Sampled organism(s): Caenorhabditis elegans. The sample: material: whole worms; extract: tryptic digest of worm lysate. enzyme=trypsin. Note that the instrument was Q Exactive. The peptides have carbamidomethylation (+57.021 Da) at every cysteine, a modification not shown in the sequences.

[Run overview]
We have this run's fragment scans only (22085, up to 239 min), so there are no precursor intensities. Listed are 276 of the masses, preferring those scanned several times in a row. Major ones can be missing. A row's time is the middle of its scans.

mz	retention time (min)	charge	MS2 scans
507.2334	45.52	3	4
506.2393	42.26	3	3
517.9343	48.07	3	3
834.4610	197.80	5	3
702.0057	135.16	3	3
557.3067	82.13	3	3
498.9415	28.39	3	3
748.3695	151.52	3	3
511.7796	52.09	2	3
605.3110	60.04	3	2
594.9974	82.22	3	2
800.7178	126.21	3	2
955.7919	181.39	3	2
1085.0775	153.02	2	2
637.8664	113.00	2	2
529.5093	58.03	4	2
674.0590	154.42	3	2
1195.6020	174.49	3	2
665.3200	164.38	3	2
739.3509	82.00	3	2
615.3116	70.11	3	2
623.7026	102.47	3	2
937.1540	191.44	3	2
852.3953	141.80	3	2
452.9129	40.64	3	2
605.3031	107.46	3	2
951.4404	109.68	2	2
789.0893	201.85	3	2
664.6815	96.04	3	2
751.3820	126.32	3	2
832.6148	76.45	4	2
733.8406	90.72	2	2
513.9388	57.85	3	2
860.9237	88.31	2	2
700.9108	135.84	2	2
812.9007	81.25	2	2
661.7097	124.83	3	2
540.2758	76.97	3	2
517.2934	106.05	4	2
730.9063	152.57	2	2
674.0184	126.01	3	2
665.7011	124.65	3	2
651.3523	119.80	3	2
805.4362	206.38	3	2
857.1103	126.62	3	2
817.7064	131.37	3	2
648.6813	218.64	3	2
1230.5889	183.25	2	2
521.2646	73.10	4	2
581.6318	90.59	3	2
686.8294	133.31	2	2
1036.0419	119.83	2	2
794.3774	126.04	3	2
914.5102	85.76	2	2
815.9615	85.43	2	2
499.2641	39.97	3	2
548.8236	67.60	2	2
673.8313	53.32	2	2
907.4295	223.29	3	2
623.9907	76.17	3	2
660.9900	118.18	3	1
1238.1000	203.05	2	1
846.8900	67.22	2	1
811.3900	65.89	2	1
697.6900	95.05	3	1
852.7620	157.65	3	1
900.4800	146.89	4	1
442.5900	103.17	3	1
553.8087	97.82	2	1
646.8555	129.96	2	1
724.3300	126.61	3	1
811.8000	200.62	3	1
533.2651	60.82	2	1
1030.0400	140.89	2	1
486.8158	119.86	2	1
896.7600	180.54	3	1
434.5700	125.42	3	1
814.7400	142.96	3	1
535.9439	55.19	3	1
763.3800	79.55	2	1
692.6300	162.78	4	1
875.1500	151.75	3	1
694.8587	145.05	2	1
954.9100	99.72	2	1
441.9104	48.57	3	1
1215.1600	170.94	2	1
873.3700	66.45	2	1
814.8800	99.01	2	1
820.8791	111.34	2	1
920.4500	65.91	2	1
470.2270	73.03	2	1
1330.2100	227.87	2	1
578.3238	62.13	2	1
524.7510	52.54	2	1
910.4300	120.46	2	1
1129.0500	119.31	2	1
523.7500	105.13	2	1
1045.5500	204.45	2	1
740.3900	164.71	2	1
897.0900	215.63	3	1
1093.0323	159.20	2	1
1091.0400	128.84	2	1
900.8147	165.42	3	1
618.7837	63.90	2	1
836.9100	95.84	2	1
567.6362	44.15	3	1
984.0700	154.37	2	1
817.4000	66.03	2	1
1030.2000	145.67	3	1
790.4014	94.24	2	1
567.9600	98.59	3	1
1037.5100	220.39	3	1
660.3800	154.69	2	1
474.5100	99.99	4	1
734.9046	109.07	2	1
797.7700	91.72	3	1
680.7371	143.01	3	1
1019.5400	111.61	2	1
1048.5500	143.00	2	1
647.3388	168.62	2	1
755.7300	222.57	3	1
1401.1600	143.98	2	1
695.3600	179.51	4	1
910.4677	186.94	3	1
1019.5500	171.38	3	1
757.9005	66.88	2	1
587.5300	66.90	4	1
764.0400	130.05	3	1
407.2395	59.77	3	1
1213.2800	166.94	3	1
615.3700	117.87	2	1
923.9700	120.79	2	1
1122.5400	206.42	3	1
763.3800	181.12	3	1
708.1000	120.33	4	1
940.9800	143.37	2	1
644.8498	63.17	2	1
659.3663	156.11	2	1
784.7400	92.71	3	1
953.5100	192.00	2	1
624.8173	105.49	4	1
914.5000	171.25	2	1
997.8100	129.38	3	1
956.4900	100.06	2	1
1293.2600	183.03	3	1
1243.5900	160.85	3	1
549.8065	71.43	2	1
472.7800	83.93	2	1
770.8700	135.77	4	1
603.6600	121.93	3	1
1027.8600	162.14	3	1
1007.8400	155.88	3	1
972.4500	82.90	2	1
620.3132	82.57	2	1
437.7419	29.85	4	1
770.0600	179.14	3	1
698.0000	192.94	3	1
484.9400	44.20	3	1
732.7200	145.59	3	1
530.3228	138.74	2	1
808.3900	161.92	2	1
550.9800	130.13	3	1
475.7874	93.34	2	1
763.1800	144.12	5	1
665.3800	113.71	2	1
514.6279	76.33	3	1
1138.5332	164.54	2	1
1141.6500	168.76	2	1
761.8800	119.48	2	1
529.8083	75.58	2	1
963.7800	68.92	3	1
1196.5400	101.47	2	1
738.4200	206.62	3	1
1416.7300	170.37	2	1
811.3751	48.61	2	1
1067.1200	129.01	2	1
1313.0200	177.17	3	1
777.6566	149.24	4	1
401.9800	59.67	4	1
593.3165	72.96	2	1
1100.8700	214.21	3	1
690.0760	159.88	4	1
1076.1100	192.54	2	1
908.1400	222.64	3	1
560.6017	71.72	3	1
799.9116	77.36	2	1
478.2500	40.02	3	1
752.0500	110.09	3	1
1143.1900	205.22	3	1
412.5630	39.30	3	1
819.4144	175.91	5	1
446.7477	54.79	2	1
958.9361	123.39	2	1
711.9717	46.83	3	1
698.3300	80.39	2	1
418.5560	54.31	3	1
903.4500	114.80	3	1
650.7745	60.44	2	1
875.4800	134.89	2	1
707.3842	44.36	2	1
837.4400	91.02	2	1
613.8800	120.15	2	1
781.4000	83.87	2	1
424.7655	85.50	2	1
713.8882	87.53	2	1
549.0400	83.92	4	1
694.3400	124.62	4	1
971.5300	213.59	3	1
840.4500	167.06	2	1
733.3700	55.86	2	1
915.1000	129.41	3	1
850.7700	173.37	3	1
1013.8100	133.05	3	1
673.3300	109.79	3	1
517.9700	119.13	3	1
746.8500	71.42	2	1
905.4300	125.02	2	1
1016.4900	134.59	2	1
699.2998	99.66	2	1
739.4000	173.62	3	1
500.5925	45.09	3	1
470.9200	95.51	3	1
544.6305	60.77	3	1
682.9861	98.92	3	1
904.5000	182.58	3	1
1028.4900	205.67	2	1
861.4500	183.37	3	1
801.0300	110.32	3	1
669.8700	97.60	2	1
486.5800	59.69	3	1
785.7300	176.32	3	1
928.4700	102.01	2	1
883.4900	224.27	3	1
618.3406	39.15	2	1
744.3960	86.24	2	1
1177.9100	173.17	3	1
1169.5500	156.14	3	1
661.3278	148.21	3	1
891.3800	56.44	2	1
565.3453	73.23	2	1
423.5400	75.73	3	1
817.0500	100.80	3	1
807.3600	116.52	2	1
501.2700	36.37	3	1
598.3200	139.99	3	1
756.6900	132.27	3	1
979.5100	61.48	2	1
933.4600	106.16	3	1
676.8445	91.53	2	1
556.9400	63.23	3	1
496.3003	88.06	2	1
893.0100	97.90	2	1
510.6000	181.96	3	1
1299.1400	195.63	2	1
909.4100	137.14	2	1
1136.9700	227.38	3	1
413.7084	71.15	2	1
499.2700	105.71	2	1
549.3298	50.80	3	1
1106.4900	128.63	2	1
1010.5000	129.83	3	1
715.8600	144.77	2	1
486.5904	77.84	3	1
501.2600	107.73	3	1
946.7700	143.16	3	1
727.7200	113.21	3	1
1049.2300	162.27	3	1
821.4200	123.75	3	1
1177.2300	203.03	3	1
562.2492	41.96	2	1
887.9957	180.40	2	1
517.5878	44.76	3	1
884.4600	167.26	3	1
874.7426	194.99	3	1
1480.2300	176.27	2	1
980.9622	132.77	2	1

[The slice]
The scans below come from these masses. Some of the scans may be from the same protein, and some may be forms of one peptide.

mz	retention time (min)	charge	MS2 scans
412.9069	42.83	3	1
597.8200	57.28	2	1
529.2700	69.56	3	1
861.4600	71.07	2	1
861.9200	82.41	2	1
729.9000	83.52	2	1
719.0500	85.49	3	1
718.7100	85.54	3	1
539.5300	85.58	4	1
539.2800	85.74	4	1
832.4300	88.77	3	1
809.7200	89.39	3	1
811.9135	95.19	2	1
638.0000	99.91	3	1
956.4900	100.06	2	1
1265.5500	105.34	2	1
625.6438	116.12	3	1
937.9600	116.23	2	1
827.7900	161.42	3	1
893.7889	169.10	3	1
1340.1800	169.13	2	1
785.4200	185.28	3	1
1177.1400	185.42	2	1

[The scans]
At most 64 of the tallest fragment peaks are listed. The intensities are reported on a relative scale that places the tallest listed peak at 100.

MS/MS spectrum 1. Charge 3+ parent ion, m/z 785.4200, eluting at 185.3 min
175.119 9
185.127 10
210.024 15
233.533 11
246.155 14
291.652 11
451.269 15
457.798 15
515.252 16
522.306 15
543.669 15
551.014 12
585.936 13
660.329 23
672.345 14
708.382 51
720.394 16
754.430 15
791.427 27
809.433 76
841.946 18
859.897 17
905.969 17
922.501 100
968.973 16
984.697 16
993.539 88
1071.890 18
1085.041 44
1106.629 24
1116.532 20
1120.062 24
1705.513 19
Peptide candidates:
1) VGSVASAPYGSASILAITWAYIR selected as M+1 0.90
Source protein: Glycine cleavage system P protein (gldc-1, Q21962)
Assignments:
y1 175.119
internal LA 185.127
y3 451.269
y4 522.306
y5 708.382
y6-H2O 791.427
y6 809.433
y7 922.501
y8 993.539
y9 1106.629
b13-H2O 1116.532

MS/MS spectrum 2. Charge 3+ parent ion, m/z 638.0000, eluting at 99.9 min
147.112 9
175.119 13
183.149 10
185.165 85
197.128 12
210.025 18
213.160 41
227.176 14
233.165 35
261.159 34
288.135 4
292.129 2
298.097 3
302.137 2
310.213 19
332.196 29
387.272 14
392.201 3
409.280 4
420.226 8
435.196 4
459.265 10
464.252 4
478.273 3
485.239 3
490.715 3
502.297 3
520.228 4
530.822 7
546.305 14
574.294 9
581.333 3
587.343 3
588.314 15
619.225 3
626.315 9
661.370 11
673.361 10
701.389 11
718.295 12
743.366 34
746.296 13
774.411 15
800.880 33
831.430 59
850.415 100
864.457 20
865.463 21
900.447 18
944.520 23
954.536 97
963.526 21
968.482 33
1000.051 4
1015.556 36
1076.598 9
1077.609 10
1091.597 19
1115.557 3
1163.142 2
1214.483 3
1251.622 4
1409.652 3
Peptide candidates:
1) IVVDSFCHPQNLDVIR 0.99
Source protein: Glycine cleavage system P protein (gldc-1, Q21962)
Assignments:
y1 175.119
a2 185.165
b2 213.160
internal CH 298.097
internal VDS 302.137
y3 387.272
y4 502.297
y9++ 546.305
y10++ 626.315
y12++ 743.366
y13++ 800.880
y14++ 850.415
y8 954.536
y9 1091.597
y10 1251.622
Probable co-eluting peptide: FLALGTVDNAVR (2+, m/z 638.36): b2 261.159, b3 332.196, y4 459.265, y5 574.294, y6 673.361, y7 774.411, y8 831.430, y9 944.520, y10 1015.556

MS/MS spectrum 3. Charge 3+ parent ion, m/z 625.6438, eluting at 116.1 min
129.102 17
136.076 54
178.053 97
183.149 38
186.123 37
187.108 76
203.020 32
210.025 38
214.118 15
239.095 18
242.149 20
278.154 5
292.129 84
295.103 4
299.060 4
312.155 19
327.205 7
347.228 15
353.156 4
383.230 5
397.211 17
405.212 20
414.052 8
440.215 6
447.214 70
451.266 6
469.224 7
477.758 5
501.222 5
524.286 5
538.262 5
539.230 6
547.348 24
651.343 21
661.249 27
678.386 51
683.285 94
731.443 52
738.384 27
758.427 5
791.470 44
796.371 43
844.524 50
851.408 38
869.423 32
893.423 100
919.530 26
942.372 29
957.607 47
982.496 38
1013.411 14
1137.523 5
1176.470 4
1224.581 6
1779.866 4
Peptide candidates:
1) DVSLVHSMIPLGSCTMK 0.99
Source protein: Glycine cleavage system P protein (gldc-1, Q21962)
Assignments:
y1-H2O 129.102
a2 187.108
y2 278.154
b4-H2O 397.211
y8++ 447.214
internal HSMI 469.224
y4 539.230
b6 651.343
y6 683.285
b7 738.384
y7 796.371
b8-H2O 851.408
b8 869.423
y8 893.423
b9 982.496
y11 1224.581

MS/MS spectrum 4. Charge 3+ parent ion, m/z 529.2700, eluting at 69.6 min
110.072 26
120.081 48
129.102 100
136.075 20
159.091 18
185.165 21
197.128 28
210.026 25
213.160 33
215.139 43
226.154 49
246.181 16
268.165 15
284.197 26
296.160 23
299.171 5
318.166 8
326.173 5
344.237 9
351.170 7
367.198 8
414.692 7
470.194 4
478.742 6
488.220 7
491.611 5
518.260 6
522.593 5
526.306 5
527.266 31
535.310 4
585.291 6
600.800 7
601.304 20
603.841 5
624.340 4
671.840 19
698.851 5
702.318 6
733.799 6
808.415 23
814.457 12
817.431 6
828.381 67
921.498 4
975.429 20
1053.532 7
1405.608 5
Peptide candidates:
1) ELAAFPKPWCTHK selected as M+1 0.90
Source protein: Glycine cleavage system P protein (gldc-1, Q21962)
Assignments:
imm(H) 110.072
imm(F) 120.081
y1-H2O 129.102
imm(W) 159.091
a2 215.139
b3-H2O 296.160
b4-H2O 367.198
y6++ 414.692
y7++ 478.742
y8-H2O++ 518.260
y8++ 527.266
b10++ 600.800
b10++ iso1 601.304
y11++ 671.840
y6 828.381
y8 1053.532

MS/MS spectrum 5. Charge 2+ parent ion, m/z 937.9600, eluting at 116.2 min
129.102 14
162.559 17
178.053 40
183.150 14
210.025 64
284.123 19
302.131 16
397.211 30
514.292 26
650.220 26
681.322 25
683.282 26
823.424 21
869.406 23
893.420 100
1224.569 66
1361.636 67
Same neutral mass as scan 3, in a different charge state and at about the same time. Shared peaks include scan 3's b8, y6, y8 and y11.
Peptide candidates:
1) DVSLVHSMIPLGSCTMK 0.90
Source protein: Glycine cleavage system P protein (gldc-1, Q21962)
Assignments:
y1-H2O 129.102
b3-H2O 284.123
b3 302.131
b4-H2O 397.211
b5 514.292
y12++ 681.322
y6 683.282
b8 869.406
y8 893.420
y11 1224.569
y12 1361.636

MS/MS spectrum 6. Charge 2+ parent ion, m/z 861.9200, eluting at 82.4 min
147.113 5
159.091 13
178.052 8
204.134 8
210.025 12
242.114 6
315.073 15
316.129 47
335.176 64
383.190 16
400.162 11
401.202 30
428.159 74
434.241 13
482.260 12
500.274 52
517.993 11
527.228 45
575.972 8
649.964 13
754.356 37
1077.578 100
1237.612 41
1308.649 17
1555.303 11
Peptide candidates:
1) WEVACPLIGNSPHSR 0.90
Source protein: Glycine cleavage system P protein (gldc-1, Q21962)
Assignments:
imm(W) 159.091
b2 316.129
y7 754.356
y10 1077.578
y11 1237.612
y12 1308.649

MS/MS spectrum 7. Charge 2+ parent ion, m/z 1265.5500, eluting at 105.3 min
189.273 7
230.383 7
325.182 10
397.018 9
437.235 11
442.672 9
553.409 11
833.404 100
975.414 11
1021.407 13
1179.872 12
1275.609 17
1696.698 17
Peptide candidates:
1) VDDQYGDRNLVCTCPPIESYQ selected as M+1 0.60
Source protein: Glycine cleavage system P protein (gldc-1, Q21962), if the peptide is right
Assignments:
y7 833.404
y8-H2O 975.414
b11 1275.609
b14 1696.698

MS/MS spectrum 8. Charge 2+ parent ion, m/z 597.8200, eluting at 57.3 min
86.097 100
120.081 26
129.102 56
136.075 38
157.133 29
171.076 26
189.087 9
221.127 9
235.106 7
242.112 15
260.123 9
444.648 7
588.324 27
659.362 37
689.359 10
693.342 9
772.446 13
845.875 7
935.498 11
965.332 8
Peptide candidates:
1) STAYLAYHLR 0.99
Source protein: Glycine cleavage system P protein (gldc-1, Q21962)
Assignments:
imm(L/I) 86.097
imm(Y) 136.075
b2-H2O 171.076
b2 189.087
internal AY 235.106
b3-H2O 242.112
b3 260.123
y4 588.324
y5 659.362
y6 772.446
y7 935.498

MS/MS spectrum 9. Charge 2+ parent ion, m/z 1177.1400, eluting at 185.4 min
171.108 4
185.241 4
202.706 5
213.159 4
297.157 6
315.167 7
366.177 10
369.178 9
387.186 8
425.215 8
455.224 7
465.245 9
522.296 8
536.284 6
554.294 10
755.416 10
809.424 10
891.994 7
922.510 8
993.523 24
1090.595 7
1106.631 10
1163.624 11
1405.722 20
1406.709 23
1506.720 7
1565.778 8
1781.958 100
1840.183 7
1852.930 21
Peptide candidates:
1) VGSVASAPYGSASILAITWAYIR 0.60
Source protein: Glycine cleavage system P protein (gldc-1, Q21962), if the peptide is right
Assignments:
internal GSVA 315.167
y4 522.296
b7-H2O 554.294
y6 809.424
y7 922.510
y9 1106.631
y16 1781.958

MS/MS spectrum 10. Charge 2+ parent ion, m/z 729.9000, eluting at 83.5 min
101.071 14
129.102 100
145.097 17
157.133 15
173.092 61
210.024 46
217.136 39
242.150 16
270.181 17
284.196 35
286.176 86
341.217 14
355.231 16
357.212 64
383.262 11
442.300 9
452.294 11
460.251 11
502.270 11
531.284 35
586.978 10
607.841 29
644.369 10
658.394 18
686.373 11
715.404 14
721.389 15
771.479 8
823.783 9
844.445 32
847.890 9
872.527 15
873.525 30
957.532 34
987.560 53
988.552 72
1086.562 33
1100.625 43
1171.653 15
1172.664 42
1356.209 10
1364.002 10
Peptide candidates:
1) MLKELEAIAAQNK 0.99
Source protein: Glycine cleavage system P protein (gldc-1, Q21962)
Assignments:
imm(Q) 101.071
y1-H2O 129.102
a2 217.136
y4 460.251
b4 502.270
y5 531.284
y11++ 607.841
y6 644.369
y7 715.404
precursor-NH3++ 721.389
y8 844.445
y9 957.532
y10 1086.562

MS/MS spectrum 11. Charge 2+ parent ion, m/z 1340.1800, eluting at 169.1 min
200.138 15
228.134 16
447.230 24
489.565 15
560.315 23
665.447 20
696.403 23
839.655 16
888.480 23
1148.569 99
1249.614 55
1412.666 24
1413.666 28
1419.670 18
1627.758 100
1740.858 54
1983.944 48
Peptide candidates:
1) NILQNIGWISQYTPYQAEISQGR 0.90
Source protein: Glycine cleavage system P protein (gldc-1, Q21962)
Assignments:
a2 200.138
b2 228.134
y4 447.230
y5 560.315
b6 696.403
y10 1148.569
y11 1249.614
y12 1412.666
y12 iso1 1413.666
y14 1627.758
y15 1740.858
y17 1983.944

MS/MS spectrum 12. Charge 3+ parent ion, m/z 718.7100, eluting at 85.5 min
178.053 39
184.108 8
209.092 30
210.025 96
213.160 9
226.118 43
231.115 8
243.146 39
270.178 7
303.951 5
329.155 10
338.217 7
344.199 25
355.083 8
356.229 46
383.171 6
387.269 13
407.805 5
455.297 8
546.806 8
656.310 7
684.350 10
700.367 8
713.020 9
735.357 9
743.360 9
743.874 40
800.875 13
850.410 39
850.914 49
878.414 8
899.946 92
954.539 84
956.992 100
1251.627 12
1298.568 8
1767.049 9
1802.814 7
Compared with scan 2, the neutral mass is about 242.13 Da heavier. Recurring here: that scan's y3, y8, y10, y12++, y13++ and y14++. Shifted by that mass: that scan's b2 to 455.297 (b4 here).
Peptide candidates:
1) NKIVVDSFCHPQNLDVIR 0.90
Source protein: Glycine cleavage system P protein (gldc-1, Q21962)
Assignments:
internal IV 213.160
b2-NH3 226.118
b2 243.146
b3-H2O 338.217
b3 356.229
y3 387.269
b4 455.297
precursor-NH3+++ 713.020
y12++ 743.360
y13++ 800.875
y14++ 850.410
y14++ iso1 850.914
y15++ 899.946
y8 954.539
y10 1251.627

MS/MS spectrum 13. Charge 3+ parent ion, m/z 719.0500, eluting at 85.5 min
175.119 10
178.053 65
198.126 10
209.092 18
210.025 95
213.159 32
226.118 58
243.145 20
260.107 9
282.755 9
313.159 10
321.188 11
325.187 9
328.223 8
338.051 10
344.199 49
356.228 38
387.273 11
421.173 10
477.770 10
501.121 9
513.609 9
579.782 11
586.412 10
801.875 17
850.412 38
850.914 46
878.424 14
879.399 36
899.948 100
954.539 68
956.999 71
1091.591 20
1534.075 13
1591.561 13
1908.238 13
Peptide candidates:
1) NKIVVDSFCHPQNLDVIR selected as M+1 0.90
Source protein: Glycine cleavage system P protein (gldc-1, Q21962)
Assignments:
y1 175.119
b2-NH3 226.118
b2 243.145
b3 356.228
y3 387.273
y8++ 477.770
y14++ 850.412
y14++ iso1 850.914
y15++ 899.948
y8 954.539
y9 1091.591

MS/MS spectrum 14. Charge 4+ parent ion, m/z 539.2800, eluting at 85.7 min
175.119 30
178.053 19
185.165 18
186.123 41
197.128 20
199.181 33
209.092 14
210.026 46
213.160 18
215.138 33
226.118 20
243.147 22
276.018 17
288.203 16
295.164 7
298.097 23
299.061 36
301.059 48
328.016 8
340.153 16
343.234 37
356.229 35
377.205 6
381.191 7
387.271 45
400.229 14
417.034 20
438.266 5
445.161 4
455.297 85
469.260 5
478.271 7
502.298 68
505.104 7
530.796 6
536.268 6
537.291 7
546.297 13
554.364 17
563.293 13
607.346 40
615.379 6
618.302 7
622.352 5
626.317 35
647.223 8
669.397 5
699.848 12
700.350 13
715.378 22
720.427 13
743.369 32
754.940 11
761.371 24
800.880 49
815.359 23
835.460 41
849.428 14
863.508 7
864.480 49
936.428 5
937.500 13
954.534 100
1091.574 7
Same neutral mass as scan 12, in a different charge state and at about the same time. Recurring here: that scan's b2, b3, b4, y3, y8, y12++ and y13++.
Peptide candidates:
1) NKIVVDSFCHPQNLDVIR 0.90
Source protein: Glycine cleavage system P protein (gldc-1, Q21962)
Assignments:
y1 175.119
internal IV-CO 185.165
internal IV 213.160
b2-NH3 226.118
b2 243.147
y2 288.203
internal CH 298.097
b3 356.229
y3 387.271
b4-NH3 438.266
b4 455.297
y8-NH3++ 469.260
y4 502.298
y9-H2O++ 537.291
y9++ 546.297
b5 554.364
y5 615.379
y10++ 626.317
b6 669.397
y11++ 699.848
y11++ iso1 700.350
y12++ 743.369
b13-H2O++ 761.371
y13++ 800.880
y8-NH3 937.500
y8 954.534

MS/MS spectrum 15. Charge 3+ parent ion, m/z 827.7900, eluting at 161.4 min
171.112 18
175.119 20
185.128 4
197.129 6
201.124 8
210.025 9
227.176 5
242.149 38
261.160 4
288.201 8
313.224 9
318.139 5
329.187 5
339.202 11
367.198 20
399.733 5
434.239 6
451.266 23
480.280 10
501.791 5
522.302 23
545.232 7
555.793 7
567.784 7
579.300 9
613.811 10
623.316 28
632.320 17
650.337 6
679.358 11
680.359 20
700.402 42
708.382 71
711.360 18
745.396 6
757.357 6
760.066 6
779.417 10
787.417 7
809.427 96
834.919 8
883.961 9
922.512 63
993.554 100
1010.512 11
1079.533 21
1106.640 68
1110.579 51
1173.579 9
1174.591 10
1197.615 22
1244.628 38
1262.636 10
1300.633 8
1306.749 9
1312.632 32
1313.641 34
Peptide candidates:
1) KVGSVASAPYGSASILAITWAYIR 0.99
Source protein: Glycine cleavage system P protein (gldc-1, Q21962)
Assignments:
y1 175.119
internal LA 185.128
internal SI 201.124
internal IL 227.176
y2 288.201
y3-NH3 434.239
y3 451.266
y4 522.302
b13-H2O++ 579.300
b14-NH3++ 623.316
b15-H2O++ 679.358
b8 700.402
y5 708.382
y6 809.427
y7 922.512
y8 993.554
y9 1106.640
b14-H2O 1244.628
b14 1262.636
y11 1306.749
Probable co-eluting peptide: VAAVDSPSFVMNLFR (2+, m/z 826.93): b2 171.112, b3 242.149, y6 779.417, y9 1110.579, y10 1197.615, y11 1312.632

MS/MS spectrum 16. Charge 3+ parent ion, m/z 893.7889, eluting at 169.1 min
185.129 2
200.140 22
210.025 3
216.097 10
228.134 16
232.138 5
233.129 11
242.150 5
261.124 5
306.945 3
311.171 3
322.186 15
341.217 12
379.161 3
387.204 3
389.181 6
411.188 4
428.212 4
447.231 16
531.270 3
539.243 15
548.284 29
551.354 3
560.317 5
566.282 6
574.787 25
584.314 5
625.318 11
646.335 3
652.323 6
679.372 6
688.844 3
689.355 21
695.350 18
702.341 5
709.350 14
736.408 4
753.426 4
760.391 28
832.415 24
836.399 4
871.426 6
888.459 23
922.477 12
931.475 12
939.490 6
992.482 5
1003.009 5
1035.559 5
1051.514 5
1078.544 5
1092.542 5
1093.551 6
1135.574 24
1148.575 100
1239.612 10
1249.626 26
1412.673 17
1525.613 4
Same neutral mass as scan 11, at another charge and at about the same time. Recurring here: that scan's b2, y4, y5, y10, y11 and y12.
Peptide candidates:
1) NILQNIGWISQYTPYQAEISQGR 0.99
Source protein: Glycine cleavage system P protein (gldc-1, Q21962)
Assignments:
a2 200.140
internal SQ 216.097
b2 228.134
y2 232.138
internal PY-CO 233.129
internal LQ 242.150
internal PY 261.124
b3 341.217
internal SQY 379.161
internal WIS 387.204
internal PYQ 389.181
y4 447.231
y5 560.317
y10-NH3++ 566.282
y10++ 574.787
y11++ 625.318
b6-NH3 679.372
y6 689.355
internal PYQAEI 702.341
b7-NH3 736.408
b7 753.426
y7 760.391
y8-NH3 871.426
y8 888.459
b8-NH3 922.477
b8 939.490
y17++ 992.482
b9-NH3 1035.559
y9 1051.514
y10 1148.575
y11 1249.626
y12 1412.673

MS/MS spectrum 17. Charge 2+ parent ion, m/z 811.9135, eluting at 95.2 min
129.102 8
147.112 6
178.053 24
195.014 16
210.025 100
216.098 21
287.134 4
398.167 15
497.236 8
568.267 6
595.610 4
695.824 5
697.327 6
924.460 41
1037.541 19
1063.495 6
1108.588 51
Peptide candidates:
1) EASQVAILNANYMAK 0.90
Source protein: Glycine cleavage system P protein (gldc-1, Q21962)
Assignments:
y1-H2O 129.102
y1 147.112
internal SQ 216.098
internal ASQ 287.134
b4-H2O 398.167
b5-H2O 497.236
b6-H2O 568.267
y6 697.327
y8 924.460
y9 1037.541
y10 1108.588

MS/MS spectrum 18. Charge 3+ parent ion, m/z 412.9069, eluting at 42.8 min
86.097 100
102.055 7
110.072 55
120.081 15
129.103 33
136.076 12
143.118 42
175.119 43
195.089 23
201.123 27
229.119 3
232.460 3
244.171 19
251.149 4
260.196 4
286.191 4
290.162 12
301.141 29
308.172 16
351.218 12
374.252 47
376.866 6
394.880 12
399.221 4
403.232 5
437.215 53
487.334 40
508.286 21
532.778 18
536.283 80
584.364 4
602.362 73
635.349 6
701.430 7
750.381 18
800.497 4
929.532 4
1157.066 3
Peptide candidates:
1) HGIEVVDIAKR 0.99
Source protein: Glycine cleavage system P protein (gldc-1, Q21962)
Assignments:
imm(L/I) 86.097
imm(E) 102.055
imm(H) 110.072
y1 175.119
b2 195.089
internal EV-CO 201.123
internal EV 229.119
y4++ 244.171
y2-NH3 286.191
b3-H2O 290.162
b3 308.172
y6++ 351.218
y3 374.252
internal GIEV 399.221
b4 437.215
y4 487.334
a5 508.286
b5 536.283
y5 602.362
b6 635.349
y6 701.430
b7 750.381
y7 800.497
y8 929.532

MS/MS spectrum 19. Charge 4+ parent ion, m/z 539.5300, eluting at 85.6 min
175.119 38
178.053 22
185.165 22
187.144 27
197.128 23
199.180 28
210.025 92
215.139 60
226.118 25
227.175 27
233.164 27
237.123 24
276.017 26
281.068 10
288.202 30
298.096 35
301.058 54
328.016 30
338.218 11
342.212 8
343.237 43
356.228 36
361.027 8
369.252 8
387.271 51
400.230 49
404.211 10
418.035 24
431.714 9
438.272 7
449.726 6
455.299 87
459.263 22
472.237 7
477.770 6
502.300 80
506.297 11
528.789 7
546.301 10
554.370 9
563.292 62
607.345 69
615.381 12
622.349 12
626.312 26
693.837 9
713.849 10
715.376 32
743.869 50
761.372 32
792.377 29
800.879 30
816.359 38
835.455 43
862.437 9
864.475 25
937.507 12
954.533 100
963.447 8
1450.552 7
Peptide candidates:
1) NKIVVDSFCHPQNLDVIR selected as M+1 0.99
Source protein: Glycine cleavage system P protein (gldc-1, Q21962)
Assignments:
y1 175.119
b2-NH3 226.118
y2 288.202
b3-H2O 338.218
b3 356.228
y3 387.271
b4-NH3 438.272
b4 455.299
y8++ 477.770
y4 502.300
y9++ 546.301
b5 554.370
y5 615.381
y10++ 626.312
b13-H2O++ 761.372
y13++ 800.879
y8-NH3 937.507
y8 954.533

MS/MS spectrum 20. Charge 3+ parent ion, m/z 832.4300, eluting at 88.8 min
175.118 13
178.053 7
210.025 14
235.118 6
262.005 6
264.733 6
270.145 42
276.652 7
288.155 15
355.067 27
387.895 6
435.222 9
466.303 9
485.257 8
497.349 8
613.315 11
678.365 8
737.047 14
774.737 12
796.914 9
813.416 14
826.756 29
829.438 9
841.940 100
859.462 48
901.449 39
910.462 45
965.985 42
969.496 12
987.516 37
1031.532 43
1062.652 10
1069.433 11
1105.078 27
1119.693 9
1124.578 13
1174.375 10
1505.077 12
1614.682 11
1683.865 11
Peptide candidates:
1) SSLFLQHPVFNTHQSEQQLVR 0.90
Source protein: Glycine cleavage system P protein (gldc-1, Q21962)
Assignments:
y1 175.118
internal HP 235.118
b3-H2O 270.145
b3 288.155
b4 435.222
y8-H2O++ 485.257
y10++ 613.315
b7 813.416
precursor-NH3+++ 826.756
y14++ 841.940
y7 859.462
y15-H2O++ 901.449
y16-NH3++ 965.985
y8-H2O 969.496
y8 987.516
y9 1124.578

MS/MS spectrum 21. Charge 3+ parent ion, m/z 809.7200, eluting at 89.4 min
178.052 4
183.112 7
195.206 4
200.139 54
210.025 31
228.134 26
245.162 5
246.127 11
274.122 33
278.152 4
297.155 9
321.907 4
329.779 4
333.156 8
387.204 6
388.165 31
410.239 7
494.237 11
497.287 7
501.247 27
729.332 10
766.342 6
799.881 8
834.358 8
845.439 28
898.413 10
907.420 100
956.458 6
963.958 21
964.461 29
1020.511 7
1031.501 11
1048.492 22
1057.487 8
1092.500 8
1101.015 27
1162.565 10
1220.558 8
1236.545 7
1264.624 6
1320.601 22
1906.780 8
Peptide candidates:
1) NICLIPTSAHGTNPASAQMANMK 0.90
Source protein: Glycine cleavage system P protein (gldc-1, Q21962)
Assignments:
a2 200.139
b2 228.134
internal IC-CO 246.127
internal IC 274.122
y2 278.152
internal ICL 387.204
b3 388.165
internal PTSAH 494.237
b4 501.247
y14++ 729.332
y18-H2O++ 898.413
y18++ 907.420
y19++ 963.958
y19++ iso1 964.461
y20++ 1020.511
y10 1048.492
y13 1320.601

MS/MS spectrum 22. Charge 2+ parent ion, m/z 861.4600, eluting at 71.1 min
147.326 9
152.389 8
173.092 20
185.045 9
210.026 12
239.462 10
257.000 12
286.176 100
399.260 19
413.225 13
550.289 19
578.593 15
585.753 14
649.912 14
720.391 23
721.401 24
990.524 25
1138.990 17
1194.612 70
Peptide candidates: unassigned

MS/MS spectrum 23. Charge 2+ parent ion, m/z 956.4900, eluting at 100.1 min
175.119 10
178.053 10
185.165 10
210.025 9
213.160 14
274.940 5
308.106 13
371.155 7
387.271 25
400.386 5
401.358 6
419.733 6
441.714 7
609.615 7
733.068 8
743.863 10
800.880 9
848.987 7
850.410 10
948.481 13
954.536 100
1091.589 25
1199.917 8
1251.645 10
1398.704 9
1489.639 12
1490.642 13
The same neutral mass as scan 2, in a different charge state and at about the same time. Recurring here: scan 2's b2, y1, y3, y8, y9, y10, y13++ and y14++.
Peptide candidates:
1) IVVDSFCHPQNLDVIR 0.99
Source protein: Glycine cleavage system P protein (gldc-1, Q21962)
Assignments:
y1 175.119
a2 185.165
b2 213.160
internal FC 308.106
y3 387.271
y13++ 800.880
y14++ 850.410
y8 954.536
y9 1091.589
y10 1251.645
y11 1398.704

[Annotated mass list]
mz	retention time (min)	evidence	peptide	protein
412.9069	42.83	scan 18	HGIEVVDIAKR	gldc-1
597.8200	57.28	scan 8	STAYLAYHLR	gldc-1
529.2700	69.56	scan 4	ELAAFPKPWCTHK selected as M+1	gldc-1
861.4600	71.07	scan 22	unknown	-
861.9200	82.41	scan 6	WEVACPLIGNSPHSR	gldc-1
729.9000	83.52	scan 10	MLKELEAIAAQNK	gldc-1
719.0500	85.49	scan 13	NKIVVDSFCHPQNLDVIR selected as M+1	gldc-1
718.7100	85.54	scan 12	NKIVVDSFCHPQNLDVIR	gldc-1
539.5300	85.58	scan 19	NKIVVDSFCHPQNLDVIR selected as M+1	gldc-1
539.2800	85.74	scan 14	NKIVVDSFCHPQNLDVIR	gldc-1
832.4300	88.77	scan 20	SSLFLQHPVFNTHQSEQQLVR	gldc-1
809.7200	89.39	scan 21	NICLIPTSAHGTNPASAQMANMK	gldc-1
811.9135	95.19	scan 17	EASQVAILNANYMAK	gldc-1
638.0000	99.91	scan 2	IVVDSFCHPQNLDVIR	gldc-1
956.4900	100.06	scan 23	IVVDSFCHPQNLDVIR	gldc-1
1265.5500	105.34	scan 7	VDDQYGDRNLVCTCPPIESYQ selected as M+1 (uncertain)	gldc-1, if the peptide is right
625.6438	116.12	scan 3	DVSLVHSMIPLGSCTMK	gldc-1
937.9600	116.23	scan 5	DVSLVHSMIPLGSCTMK	gldc-1
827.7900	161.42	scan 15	KVGSVASAPYGSASILAITWAYIR	gldc-1
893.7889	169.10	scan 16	NILQNIGWISQYTPYQAEISQGR	gldc-1
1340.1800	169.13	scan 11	NILQNIGWISQYTPYQAEISQGR	gldc-1
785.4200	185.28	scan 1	VGSVASAPYGSASILAITWAYIR selected as M+1	gldc-1
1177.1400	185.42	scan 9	VGSVASAPYGSASILAITWAYIR (uncertain)	gldc-1, if the peptide is right

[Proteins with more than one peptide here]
- Scans 1, 2, 3, 4, 5, 6, 8, 10, 11, 12, 13, 14, 15, 16, 17, 18, 19, 20, 21 and 23: 14 peptides of Glycine cleavage system P protein (gldc-1, Q21962). These scans cover residues 83-95, 117-139, 184-201, 386-395, 478-513, 522-538, 619-641, 769-792, 801-815, 846-856 and 939-951 of its 979 residues. Scans 7 and 9 may belong here too.